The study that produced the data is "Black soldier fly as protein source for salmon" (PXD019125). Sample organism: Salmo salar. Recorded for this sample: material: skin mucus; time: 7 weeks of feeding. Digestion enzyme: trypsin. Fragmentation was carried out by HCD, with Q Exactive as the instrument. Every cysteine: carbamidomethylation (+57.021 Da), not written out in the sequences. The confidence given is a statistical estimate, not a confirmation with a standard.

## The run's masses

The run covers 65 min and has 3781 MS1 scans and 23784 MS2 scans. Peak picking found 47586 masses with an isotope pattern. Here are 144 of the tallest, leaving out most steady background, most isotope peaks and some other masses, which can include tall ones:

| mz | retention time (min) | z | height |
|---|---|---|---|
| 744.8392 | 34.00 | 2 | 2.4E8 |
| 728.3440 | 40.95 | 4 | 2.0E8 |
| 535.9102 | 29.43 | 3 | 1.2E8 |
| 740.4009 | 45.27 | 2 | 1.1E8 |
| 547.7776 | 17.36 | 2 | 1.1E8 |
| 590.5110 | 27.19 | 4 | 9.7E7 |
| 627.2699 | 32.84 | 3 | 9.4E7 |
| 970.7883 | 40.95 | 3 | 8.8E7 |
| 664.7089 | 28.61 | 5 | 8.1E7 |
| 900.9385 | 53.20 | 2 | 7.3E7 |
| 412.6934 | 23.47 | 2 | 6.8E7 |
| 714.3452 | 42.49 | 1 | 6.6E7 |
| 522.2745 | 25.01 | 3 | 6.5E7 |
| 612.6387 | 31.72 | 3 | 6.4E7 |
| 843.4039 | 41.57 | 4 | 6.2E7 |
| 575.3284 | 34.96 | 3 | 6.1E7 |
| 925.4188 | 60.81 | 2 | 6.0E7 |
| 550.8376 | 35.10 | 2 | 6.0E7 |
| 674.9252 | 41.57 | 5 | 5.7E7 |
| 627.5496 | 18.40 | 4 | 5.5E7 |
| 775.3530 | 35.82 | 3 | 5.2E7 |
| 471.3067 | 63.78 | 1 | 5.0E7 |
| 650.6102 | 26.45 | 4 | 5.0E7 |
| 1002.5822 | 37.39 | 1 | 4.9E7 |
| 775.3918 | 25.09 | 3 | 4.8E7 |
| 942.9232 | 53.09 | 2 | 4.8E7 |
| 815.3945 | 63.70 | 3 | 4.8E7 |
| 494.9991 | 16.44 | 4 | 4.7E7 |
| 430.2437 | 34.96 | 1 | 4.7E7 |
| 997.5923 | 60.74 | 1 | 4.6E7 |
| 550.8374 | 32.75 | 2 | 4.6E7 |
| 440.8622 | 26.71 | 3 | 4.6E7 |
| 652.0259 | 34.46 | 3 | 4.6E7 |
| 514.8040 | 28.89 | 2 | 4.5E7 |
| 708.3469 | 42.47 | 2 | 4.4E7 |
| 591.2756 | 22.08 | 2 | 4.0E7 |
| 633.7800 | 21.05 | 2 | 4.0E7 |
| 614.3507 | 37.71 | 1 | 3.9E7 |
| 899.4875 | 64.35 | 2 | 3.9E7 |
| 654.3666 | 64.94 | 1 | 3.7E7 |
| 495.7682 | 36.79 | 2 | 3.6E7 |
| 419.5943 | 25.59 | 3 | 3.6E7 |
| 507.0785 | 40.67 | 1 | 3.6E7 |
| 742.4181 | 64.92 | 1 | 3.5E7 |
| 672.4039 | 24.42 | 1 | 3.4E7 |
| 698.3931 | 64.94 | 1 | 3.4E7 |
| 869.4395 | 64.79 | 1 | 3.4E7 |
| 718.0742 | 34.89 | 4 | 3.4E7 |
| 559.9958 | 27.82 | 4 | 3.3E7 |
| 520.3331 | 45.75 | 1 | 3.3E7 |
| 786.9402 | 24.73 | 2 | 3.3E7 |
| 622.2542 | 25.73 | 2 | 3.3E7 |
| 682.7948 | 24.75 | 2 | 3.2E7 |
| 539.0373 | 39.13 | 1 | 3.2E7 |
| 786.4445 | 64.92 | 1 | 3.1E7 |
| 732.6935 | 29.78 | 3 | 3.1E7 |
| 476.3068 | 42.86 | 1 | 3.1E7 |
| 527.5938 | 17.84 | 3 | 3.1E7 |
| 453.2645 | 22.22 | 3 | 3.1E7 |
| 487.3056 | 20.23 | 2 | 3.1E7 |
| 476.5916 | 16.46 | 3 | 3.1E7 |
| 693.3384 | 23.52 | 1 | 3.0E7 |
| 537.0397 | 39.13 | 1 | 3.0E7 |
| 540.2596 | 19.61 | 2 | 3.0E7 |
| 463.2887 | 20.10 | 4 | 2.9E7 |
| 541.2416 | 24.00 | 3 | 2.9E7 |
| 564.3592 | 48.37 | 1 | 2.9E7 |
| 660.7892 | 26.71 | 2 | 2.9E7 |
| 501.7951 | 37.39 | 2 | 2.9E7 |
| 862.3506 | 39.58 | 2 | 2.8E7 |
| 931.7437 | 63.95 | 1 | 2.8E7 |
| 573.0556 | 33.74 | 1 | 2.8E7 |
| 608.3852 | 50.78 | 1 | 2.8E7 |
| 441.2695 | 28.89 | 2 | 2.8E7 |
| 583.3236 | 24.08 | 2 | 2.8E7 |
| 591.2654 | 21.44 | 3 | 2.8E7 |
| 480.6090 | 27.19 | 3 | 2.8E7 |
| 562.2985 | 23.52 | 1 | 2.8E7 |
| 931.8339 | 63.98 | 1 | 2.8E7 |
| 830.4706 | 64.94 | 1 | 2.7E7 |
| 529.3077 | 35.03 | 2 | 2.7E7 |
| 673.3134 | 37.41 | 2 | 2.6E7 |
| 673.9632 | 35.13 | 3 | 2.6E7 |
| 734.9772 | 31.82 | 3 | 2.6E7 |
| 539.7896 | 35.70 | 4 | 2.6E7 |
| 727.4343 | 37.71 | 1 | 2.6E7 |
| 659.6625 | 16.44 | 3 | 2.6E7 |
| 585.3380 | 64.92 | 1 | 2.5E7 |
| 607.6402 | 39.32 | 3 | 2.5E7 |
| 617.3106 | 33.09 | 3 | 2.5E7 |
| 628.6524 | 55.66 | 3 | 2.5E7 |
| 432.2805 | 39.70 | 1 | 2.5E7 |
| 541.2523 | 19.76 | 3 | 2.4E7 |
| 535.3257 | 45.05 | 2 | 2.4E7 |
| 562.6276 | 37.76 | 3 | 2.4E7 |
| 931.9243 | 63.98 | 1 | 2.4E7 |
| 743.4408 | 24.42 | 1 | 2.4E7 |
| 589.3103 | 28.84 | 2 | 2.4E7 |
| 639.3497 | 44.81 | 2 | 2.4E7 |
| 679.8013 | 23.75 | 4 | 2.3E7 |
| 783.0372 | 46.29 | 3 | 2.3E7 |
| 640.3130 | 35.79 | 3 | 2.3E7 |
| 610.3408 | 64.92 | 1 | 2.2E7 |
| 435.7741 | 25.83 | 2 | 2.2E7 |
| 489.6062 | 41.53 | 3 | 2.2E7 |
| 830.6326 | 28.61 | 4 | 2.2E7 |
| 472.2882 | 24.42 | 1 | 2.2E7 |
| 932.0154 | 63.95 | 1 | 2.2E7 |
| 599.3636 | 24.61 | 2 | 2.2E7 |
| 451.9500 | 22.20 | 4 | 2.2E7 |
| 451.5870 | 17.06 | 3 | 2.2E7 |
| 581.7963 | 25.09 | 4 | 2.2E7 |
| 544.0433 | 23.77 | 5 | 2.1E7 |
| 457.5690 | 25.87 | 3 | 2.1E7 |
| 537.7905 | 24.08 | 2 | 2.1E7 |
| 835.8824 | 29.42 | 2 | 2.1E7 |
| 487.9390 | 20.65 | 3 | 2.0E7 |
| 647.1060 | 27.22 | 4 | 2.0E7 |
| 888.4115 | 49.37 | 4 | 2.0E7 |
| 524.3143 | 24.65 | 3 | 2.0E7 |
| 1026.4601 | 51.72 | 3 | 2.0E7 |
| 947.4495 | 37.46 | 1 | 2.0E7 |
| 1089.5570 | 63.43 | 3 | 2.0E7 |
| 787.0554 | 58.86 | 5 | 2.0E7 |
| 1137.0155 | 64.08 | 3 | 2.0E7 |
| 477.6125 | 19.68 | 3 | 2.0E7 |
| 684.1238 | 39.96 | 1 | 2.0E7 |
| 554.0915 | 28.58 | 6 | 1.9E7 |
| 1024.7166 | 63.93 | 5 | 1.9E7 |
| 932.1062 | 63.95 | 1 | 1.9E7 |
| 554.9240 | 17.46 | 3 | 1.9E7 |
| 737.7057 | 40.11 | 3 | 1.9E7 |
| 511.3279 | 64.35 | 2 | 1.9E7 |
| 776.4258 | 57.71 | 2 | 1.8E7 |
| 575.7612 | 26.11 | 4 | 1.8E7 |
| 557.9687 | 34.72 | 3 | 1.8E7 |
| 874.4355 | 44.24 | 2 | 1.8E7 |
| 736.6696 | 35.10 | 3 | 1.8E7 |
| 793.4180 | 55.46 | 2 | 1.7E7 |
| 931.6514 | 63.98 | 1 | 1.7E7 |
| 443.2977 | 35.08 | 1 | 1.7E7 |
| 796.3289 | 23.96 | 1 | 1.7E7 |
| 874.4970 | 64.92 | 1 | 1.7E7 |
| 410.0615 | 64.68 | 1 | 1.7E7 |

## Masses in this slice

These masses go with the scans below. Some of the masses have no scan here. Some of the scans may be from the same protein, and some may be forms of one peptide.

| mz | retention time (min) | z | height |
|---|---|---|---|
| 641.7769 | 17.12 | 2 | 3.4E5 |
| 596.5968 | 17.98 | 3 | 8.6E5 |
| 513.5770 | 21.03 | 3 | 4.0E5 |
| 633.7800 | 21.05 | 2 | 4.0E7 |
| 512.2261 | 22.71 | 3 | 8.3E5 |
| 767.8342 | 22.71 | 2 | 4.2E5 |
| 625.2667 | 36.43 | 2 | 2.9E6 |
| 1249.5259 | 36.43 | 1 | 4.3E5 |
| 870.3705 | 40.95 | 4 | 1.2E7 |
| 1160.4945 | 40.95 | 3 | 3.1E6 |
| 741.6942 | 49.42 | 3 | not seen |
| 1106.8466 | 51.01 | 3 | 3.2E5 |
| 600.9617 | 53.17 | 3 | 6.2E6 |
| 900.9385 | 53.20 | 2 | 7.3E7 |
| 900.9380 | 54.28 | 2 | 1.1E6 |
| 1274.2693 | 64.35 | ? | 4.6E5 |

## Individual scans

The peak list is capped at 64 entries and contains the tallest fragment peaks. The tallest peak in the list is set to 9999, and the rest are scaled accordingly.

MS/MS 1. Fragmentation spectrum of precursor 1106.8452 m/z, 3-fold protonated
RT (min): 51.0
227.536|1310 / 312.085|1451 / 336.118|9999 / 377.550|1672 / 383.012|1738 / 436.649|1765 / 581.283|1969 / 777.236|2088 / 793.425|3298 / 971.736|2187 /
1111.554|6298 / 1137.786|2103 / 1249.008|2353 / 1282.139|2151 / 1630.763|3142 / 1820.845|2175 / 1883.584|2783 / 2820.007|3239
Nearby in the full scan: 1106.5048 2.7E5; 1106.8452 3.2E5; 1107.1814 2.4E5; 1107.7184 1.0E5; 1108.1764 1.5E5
Assignments:
- 336.118: b3
- 581.283: y4
- 793.425: y6
- 1111.554: y9
- 1630.763: y13
Hits: {"GDYMWSNNKEYKAVFQEDGNFVIYGWR isolated at M+2": 0.60, "none of these": 0.40}
From: Mannose-specific lectin (LOC106597230, A0A1S3QW80), if the peptide is right

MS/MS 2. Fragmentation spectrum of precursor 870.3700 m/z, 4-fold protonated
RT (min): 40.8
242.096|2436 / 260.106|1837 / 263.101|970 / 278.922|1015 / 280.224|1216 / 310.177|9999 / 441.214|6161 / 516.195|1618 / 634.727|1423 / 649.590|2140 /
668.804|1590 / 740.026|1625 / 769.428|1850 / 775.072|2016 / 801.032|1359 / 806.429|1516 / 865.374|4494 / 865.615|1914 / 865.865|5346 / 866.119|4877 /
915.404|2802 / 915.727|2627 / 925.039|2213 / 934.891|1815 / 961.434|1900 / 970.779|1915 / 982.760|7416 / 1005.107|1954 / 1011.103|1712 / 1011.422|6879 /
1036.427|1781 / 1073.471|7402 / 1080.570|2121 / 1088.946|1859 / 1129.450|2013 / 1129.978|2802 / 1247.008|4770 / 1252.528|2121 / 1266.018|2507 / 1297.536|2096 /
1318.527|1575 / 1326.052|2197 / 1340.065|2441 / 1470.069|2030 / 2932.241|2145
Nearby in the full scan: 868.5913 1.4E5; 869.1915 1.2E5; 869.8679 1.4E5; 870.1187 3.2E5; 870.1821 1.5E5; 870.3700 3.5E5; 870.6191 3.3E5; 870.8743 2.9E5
Assignments:
- 242.096: b2-H2O
- 260.106: b2
- 310.177: y2
- 441.214: y3
- 516.195: b4-NH3
- 865.374: precursor-H2O++++
- 865.615: precursor-NH3++++
- 865.865: precursor-NH3++++ isotope
- 866.119: precursor-NH3++++ 2nd isotope
- 961.434: y7
- 1011.103: y25+++
Hits: {"QMWSSDTAGQRDAYRLCMQDDCNFVMYK isolated at M+2": 0.55, "none of these": 0.45}
From: Mannose-specific lectin (LOC106597230, A0A1S3QW80), if the peptide is right

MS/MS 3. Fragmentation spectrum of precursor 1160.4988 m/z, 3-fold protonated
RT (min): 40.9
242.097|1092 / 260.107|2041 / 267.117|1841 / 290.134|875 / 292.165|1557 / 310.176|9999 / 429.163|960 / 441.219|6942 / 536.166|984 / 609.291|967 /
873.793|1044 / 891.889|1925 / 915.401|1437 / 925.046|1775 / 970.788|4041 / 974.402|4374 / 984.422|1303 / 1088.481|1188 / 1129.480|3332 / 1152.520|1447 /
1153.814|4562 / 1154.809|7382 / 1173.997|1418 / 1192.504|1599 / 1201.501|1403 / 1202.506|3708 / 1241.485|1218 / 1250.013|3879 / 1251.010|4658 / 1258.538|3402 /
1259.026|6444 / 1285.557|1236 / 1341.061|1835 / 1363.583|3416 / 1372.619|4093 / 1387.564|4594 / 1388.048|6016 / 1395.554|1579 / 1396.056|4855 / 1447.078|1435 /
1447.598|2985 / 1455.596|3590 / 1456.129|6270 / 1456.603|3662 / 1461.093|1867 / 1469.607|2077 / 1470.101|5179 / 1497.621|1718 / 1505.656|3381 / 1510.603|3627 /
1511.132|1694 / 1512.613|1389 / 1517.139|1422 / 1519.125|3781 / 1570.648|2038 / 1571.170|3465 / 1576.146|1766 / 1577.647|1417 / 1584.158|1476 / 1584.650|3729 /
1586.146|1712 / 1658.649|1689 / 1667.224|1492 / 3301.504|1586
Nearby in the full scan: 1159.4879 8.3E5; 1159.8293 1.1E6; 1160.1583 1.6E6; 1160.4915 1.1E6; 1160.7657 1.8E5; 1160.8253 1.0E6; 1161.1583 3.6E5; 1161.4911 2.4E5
Assignments:
- 242.097: b2-H2O
- 260.107: b2
- 292.165: y2-H2O
- 310.176: y2
- 429.163: b3-NH3
- 441.219: y3
- 1153.814: precursor-NH3+++
- 1192.504: b20-NH3++
- 1250.013: b21-NH3++
- 1258.538: b21++
- 1285.557: y20++
- 1363.583: b12
- 1395.554: b23++
- 1396.056: b23++ isotope
- 1584.158: b26++
- 1584.650: b26++ isotope
Hits: {"QMWSSDTAGQRDAYRLCMQDDCNFVMYK isolated at M+3": 0.70, "QMWSSDTAGQRDAYRLCMQ[+0.9840]DDCNFVMYK isolated at M+2": 0.10, "none of these": 0.20}
A deamidated peptide is hard to tell from a heavier isotope of the unmodified one.
From: Mannose-specific lectin (LOC106597230, A0A1S3QW80), if the peptide is right

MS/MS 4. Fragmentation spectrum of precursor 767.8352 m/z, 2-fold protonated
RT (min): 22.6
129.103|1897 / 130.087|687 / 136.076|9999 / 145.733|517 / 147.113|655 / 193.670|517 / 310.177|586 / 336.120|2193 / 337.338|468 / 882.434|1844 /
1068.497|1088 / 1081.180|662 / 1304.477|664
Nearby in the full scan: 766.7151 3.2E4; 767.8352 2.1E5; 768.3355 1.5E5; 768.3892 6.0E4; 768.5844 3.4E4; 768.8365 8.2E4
Assignments:
- 129.103: y1-H2O
- 130.087: y1-NH3
- 136.076: imm(Y)
- 147.113: y1
- 310.177: y2
- 336.120: b3
- 882.434: y7
Hits: {"GDYMWSNNKEYK": 0.90}
From: Mannose-specific lectin (LOC106597230, A0A1S3QW80)

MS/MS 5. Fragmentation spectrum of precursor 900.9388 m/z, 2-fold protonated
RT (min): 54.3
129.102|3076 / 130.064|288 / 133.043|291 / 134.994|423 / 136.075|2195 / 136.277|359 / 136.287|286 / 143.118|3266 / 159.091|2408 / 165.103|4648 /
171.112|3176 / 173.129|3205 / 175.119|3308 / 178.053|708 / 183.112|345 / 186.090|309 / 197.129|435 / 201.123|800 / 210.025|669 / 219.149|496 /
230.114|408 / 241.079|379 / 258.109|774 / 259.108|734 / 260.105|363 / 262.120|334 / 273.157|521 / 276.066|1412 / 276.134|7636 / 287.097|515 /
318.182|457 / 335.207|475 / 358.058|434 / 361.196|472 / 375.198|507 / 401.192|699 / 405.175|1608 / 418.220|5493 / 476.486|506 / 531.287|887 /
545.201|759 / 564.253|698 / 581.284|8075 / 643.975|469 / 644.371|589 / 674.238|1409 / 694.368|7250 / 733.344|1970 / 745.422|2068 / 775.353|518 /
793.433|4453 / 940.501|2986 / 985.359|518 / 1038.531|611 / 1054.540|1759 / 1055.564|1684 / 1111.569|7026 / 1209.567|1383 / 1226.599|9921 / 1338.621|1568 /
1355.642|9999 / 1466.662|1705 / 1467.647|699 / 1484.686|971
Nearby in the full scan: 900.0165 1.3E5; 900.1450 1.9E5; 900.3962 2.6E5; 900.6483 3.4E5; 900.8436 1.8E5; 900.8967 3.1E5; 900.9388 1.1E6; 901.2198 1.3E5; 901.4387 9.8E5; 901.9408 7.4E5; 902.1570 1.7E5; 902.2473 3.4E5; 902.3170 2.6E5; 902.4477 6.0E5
Assignments:
- 136.075: imm(Y)
- 143.118: a2
- 159.091: imm(W)
- 171.112: b2
- 175.119: y1
- 230.114: int QE-CO
- 258.109: int QE
- 262.120: int NF
- 276.134: int FQ
- 287.097: int DGN
- 318.182: b3
- 361.196: y2
- 401.192: y3-NH3
- 405.175: int FQE
- 418.220: y3
- 564.253: y4-NH3
- 581.284: y4
- 694.368: y5
- 733.344: y12-H2O++
- 793.433: y6
- 940.501: y7
- 1054.540: y8
- 1111.569: y9
- 1209.567: y10-NH3
- 1226.599: y10
- 1338.621: y11-NH3
- 1355.642: y11
- 1466.662: y12-NH3
Hits: {"AVFQEDGNFVIYGWR": 0.99}
From: Mannose-specific lectin (LOC106597230, A0A1S3QW80)

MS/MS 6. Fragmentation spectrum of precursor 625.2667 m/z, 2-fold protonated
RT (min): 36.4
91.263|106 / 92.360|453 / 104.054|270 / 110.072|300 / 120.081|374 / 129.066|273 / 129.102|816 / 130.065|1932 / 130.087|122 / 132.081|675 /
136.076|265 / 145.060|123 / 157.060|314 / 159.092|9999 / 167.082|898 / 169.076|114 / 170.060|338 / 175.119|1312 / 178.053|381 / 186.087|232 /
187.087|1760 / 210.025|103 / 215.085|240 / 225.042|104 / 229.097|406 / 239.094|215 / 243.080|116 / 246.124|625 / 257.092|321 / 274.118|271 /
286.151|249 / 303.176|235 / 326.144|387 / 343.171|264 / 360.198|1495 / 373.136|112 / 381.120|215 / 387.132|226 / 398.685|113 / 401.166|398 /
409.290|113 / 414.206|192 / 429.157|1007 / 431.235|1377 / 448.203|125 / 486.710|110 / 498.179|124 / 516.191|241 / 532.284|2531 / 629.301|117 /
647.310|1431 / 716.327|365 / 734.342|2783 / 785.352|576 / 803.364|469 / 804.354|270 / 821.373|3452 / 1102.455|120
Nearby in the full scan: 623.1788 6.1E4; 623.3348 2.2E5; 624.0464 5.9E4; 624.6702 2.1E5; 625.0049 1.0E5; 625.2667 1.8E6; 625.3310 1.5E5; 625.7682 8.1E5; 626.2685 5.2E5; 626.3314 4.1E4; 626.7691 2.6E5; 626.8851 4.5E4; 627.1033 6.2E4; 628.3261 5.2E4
Assignments:
- 104.054: imm(M)
- 129.066: int AG
- 159.092: imm(W)
- 175.119: y1
- 186.087: int GQ
- 215.085: a2
- 243.080: b2
- 246.124: int WS-CO
- 274.118: int WS
- 286.151: y2-NH3
- 303.176: y2
- 343.171: y3-NH3
- 360.198: y3
- 401.166: a3
- 414.206: y4-NH3
- 429.157: b3
- 431.235: y4
- 498.179: b4-H2O
- 516.191: b4
- 532.284: y5
- 629.301: y6-H2O
- 647.310: y6
- 716.327: y7-H2O
- 734.342: y7
- 803.364: y8-H2O
- 804.354: y8-NH3
- 821.373: y8
Hits: {"[-17.0265]-QMWSSDTAGQR": 0.99}
From: Mannose-specific lectin (LOC106597230, A0A1S3QW80)

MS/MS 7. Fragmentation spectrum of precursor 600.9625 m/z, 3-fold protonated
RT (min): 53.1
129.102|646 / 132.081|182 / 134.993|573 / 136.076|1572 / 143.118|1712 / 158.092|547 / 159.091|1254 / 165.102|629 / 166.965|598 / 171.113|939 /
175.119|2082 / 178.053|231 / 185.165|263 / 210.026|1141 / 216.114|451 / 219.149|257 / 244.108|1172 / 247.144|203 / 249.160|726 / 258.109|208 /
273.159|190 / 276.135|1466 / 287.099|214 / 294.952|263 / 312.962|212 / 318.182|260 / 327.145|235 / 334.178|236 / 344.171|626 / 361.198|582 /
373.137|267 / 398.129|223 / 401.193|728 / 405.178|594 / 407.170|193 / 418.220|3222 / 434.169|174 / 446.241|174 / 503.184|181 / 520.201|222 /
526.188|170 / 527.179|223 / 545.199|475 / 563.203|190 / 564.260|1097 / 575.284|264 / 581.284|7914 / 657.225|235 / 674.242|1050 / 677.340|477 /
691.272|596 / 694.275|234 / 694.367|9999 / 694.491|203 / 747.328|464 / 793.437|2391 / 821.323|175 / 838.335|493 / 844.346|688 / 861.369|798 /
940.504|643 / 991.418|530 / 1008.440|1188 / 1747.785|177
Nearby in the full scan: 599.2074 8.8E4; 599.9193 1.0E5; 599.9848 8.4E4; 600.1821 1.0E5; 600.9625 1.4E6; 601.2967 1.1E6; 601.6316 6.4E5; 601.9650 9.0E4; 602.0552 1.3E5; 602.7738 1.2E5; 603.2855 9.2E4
Same neutral mass as scan 5, in a different charge state. The peaks in common include scan 5's b3, y1, y2, y3, y4, y5, y6 and y7.
Assignments:
- 136.076: imm(Y)
- 143.118: a2
- 158.092: y1-NH3
- 159.091: imm(W)
- 171.113: b2
- 175.119: y1
- 216.114: int GW-CO
- 219.149: int VF-CO
- 244.108: int GW
- 247.144: int VF
- 258.109: int QE
- 276.135: int FQ
- 287.099: int DGN
- 318.182: b3
- 334.178: int IYG
- 344.171: y2-NH3
- 361.198: y2
- 373.137: int QED
- 401.193: y3-NH3
- 405.178: int FQE
- 407.170: int YGW
- 418.220: y3
- 434.169: int DGNF
- 446.241: b4
- 520.201: int FQED
- 564.260: y4-NH3
- 575.284: b5
- 581.284: y4
- 677.340: y5-NH3
- 694.367: y5
- 747.328: b7
- 793.437: y6
- 844.346: b8-NH3
- 861.369: b8
- 940.504: y7
- 991.418: b9-NH3
- 1008.440: b9
Hits: {"AVFQEDGNFVIYGWR": 0.99}
From: Mannose-specific lectin (LOC106597230, A0A1S3QW80)

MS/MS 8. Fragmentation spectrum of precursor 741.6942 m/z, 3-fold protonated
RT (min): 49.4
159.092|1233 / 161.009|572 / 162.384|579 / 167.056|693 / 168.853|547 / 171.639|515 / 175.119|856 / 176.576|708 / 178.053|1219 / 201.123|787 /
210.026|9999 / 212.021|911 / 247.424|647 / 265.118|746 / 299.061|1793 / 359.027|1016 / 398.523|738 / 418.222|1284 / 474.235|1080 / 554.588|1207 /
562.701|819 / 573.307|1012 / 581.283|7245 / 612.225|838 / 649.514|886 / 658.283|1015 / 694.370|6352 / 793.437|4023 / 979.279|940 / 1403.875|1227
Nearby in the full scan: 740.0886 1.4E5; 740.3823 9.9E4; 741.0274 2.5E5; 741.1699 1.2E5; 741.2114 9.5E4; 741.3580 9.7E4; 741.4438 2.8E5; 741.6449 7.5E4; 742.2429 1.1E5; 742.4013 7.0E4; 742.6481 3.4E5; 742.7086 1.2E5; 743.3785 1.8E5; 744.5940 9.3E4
Assignments:
- 159.092: imm(W)
- 175.119: y1
- 265.118: a2
- 418.222: y3
- 474.235: b4-H2O
- 573.307: b5-H2O
- 581.283: y4
- 694.370: y5
- 793.437: y6
Hits: {"EYKAVFQEDGNFVIYGWR isolated at M+2": 0.75, "EYKAVFQEDGN[+0.9840]FVIYGWR isolated at M+1": 0.10, "none of these": 0.15}
A deamidated peptide is hard to tell from a heavier isotope of the unmodified one.
From: Mannose-specific lectin (LOC106597230, A0A1S3QW80)

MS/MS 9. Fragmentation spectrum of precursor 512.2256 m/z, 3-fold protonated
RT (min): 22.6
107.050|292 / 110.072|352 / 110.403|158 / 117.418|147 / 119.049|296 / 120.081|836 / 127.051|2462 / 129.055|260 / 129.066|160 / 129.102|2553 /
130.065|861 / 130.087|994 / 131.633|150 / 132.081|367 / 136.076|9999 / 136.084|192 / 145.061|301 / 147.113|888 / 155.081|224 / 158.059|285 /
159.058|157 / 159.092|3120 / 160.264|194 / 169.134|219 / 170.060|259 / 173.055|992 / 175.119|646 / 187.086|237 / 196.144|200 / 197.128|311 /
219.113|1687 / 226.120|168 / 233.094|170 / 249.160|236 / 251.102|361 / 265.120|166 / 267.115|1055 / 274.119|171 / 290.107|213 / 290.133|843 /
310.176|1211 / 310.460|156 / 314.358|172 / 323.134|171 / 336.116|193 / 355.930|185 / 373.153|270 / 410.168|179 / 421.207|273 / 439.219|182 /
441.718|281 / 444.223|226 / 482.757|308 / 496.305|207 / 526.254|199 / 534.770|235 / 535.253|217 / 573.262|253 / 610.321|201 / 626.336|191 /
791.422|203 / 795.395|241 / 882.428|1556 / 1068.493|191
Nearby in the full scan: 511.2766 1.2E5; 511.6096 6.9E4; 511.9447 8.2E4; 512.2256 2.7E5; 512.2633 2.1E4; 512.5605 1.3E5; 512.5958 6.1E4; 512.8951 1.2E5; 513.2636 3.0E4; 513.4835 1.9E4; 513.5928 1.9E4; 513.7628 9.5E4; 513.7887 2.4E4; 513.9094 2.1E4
Same neutral mass as scan 4, in a different charge state and at about the same time. Recurring here: scan 4's b3, y1, y2 and y7.
Assignments:
- 129.102: y1-H2O
- 130.087: y1-NH3
- 136.076: imm(Y)
- 145.061: a2
- 147.113: y1
- 159.092: imm(W)
- 173.055: b2
- 274.119: int WS
- 310.176: y2
- 336.116: b3
- 421.207: y3-H2O
- 439.219: y3
- 441.718: y7++
- 526.254: y8-NH3++
- 535.253: int NKEY
- 795.395: y6
- 882.428: y7
- 1068.493: y8
Hits: {"GDYMWSNNKEYK": 0.99}
From: Mannose-specific lectin (LOC106597230, A0A1S3QW80)

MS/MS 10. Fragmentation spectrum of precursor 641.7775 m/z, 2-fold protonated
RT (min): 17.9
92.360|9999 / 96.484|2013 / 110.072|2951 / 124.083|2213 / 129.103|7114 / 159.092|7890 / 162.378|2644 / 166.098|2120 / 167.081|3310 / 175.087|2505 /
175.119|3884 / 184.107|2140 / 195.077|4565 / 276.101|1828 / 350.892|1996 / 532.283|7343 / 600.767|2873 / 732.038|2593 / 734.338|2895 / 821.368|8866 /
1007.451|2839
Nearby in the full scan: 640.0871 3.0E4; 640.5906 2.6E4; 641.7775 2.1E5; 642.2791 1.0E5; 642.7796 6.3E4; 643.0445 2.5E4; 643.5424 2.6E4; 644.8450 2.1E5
Against scan 6, this peptide measures about 33.02 Da heavier. Recurring here: that scan's y1, y5, y7 and y8. Moved by the same mass: scan 6's b2 to 276.101.
Assignments:
- 159.092: imm(W)
- 175.119: y1
- 276.101: b2
- 532.283: y5
- 734.338: y7
- 821.368: y8
- 1007.451: y9
Hits: {"QM[+15.9949]WSSDTAGQR": 0.99}
From: Mannose-specific lectin (LOC106597230, A0A1S3QW80)

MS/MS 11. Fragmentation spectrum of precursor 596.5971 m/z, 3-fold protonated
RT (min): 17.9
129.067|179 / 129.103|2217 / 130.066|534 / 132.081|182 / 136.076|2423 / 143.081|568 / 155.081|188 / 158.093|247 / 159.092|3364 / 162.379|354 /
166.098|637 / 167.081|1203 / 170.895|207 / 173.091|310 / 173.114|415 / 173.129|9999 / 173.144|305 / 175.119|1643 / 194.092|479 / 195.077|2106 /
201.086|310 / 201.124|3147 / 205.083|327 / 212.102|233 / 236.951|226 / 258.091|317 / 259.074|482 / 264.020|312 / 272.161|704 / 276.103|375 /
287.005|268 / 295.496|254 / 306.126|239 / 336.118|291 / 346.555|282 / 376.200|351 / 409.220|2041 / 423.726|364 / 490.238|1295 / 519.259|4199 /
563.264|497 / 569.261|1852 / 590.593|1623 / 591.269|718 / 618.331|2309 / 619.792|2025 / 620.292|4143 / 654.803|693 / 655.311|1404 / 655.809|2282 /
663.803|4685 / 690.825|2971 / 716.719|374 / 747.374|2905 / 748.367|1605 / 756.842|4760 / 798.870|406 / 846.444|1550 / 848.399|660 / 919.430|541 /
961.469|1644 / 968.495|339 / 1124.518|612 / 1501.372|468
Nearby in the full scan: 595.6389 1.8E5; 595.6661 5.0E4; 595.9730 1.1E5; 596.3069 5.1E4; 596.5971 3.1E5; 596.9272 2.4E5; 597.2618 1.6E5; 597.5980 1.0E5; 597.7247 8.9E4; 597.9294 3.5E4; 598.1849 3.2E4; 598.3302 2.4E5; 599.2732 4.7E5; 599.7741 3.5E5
Assignments:
- 136.076: imm(Y)
- 158.093: y1-NH3
- 159.092: imm(W)
- 175.119: y1
- 212.102: b2-CH4SO
- 258.091: b2-H2O
- 259.074: b2-NH3
- 276.103: b2
- 409.220: y3
- 519.259: y9++
- 590.593: precursor-H2O+++
- 620.292: y11++
- 654.803: y12-H2O++
- 663.803: y12++
- 756.842: y13++
- 848.399: y7-NH3
- 919.430: y8-NH3
Hits: {"QM[+15.9949]WSSDTAGQRDAYR": 0.90}
From: Mannose-specific lectin (LOC106597230, A0A1S3QW80)

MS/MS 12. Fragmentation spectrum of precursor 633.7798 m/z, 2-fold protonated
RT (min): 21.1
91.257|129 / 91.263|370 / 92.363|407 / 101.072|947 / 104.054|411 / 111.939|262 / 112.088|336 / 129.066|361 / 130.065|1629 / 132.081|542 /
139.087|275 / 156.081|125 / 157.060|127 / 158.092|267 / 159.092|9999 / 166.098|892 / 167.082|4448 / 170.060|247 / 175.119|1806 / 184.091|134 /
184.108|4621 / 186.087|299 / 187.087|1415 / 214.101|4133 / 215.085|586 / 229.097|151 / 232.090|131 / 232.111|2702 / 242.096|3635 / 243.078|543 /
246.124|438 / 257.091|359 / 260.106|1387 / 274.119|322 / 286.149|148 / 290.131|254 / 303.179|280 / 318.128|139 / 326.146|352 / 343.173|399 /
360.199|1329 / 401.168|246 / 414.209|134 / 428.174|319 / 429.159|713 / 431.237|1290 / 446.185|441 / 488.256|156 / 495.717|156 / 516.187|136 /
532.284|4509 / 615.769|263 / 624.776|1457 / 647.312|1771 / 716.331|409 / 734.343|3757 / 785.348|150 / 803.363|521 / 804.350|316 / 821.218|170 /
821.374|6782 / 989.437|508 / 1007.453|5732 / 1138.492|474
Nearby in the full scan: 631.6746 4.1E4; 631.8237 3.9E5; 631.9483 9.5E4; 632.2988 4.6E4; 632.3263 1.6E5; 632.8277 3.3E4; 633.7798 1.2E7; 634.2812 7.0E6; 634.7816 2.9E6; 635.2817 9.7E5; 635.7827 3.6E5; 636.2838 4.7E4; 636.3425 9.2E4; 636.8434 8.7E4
Against scan 10, the neutral mass is about 16.00 Da lighter. The peaks in common include that scan's y1, y5, y7, y8 and y9. Shifted by that mass: scan 10's b2 to 260.106.
Assignments:
- 101.072: a1
- 104.054: imm(M)
- 112.088: imm(R-NH3)
- 129.066: int AG
- 158.092: y1-NH3
- 159.092: imm(W)
- 175.119: y1
- 186.087: int GQ
- 232.111: a2
- 242.096: b2-H2O
- 243.078: b2-NH3
- 246.124: int WS-CO
- 260.106: b2
- 274.119: int WS
- 286.149: y2-NH3
- 290.131: int MW-CO
- 303.179: y2
- 318.128: int MW
- 343.173: y3-NH3
- 360.199: y3
- 414.209: y4-NH3
- 428.174: b3-H2O
- 429.159: b3-NH3
- 431.237: y4
- 446.185: b3
- 495.717: y9-NH3++
- 516.187: b4-NH3
- 532.284: y5
- 624.776: precursor-H2O++
- 647.312: y6
- 716.331: y7-H2O
- 734.343: y7
- 803.363: y8-H2O
- 804.350: y8-NH3
- 821.374: y8
- 989.437: y9-H2O
- 1007.453: y9
- 1138.492: y10
Hits: {"QMWSSDTAGQR": 0.99}
From: Mannose-specific lectin (LOC106597230, A0A1S3QW80)

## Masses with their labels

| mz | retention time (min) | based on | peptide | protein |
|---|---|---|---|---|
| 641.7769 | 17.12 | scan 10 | QM[+15.9949]WSSDTAGQR | Mannose-specific lectin (A0A1S3QW80) |
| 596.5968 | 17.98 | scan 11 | QM[+15.9949]WSSDTAGQRDAYR | Mannose-specific lectin (A0A1S3QW80) |
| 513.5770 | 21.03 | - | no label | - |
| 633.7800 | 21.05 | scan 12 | QMWSSDTAGQR | Mannose-specific lectin (A0A1S3QW80) |
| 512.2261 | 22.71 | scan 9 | GDYMWSNNKEYK | Mannose-specific lectin (A0A1S3QW80) |
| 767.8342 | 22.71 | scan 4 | GDYMWSNNKEYK | Mannose-specific lectin (A0A1S3QW80) |
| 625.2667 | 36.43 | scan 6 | [-17.0265]-QMWSSDTAGQR | Mannose-specific lectin (A0A1S3QW80) |
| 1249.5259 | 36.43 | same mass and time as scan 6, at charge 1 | [-17.0265]-QMWSSDTAGQR | Mannose-specific lectin (A0A1S3QW80) |
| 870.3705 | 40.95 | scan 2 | QMWSSDTAGQRDAYRLCMQDDCNFVMYK isolated at M+2 (uncertain) | Mannose-specific lectin (A0A1S3QW80), if the peptide is right |
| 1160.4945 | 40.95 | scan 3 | QMWSSDTAGQRDAYRLCMQDDCNFVMYK isolated at M+3 (uncertain) | Mannose-specific lectin (A0A1S3QW80), if the peptide is right |
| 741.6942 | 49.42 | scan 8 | EYKAVFQEDGNFVIYGWR isolated at M+2 (uncertain) | Mannose-specific lectin (A0A1S3QW80) |
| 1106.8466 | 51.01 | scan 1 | GDYMWSNNKEYKAVFQEDGNFVIYGWR isolated at M+2 (uncertain) | Mannose-specific lectin (A0A1S3QW80), if the peptide is right |
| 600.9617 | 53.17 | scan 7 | AVFQEDGNFVIYGWR | Mannose-specific lectin (A0A1S3QW80) |
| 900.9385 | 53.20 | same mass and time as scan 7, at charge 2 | AVFQEDGNFVIYGWR | Mannose-specific lectin (A0A1S3QW80) |
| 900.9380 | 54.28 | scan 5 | AVFQEDGNFVIYGWR | Mannose-specific lectin (A0A1S3QW80) |
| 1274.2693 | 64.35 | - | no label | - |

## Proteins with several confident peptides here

- Scans 4, 5, 6, 7, 8, 9, 10, 11 and 12: 5 peptides of Mannose-specific lectin (LOC106597230, A0A1S3QW80). These scans cover residues 15-56 of its 118 residues. Scans 1, 2 and 3 may belong here too.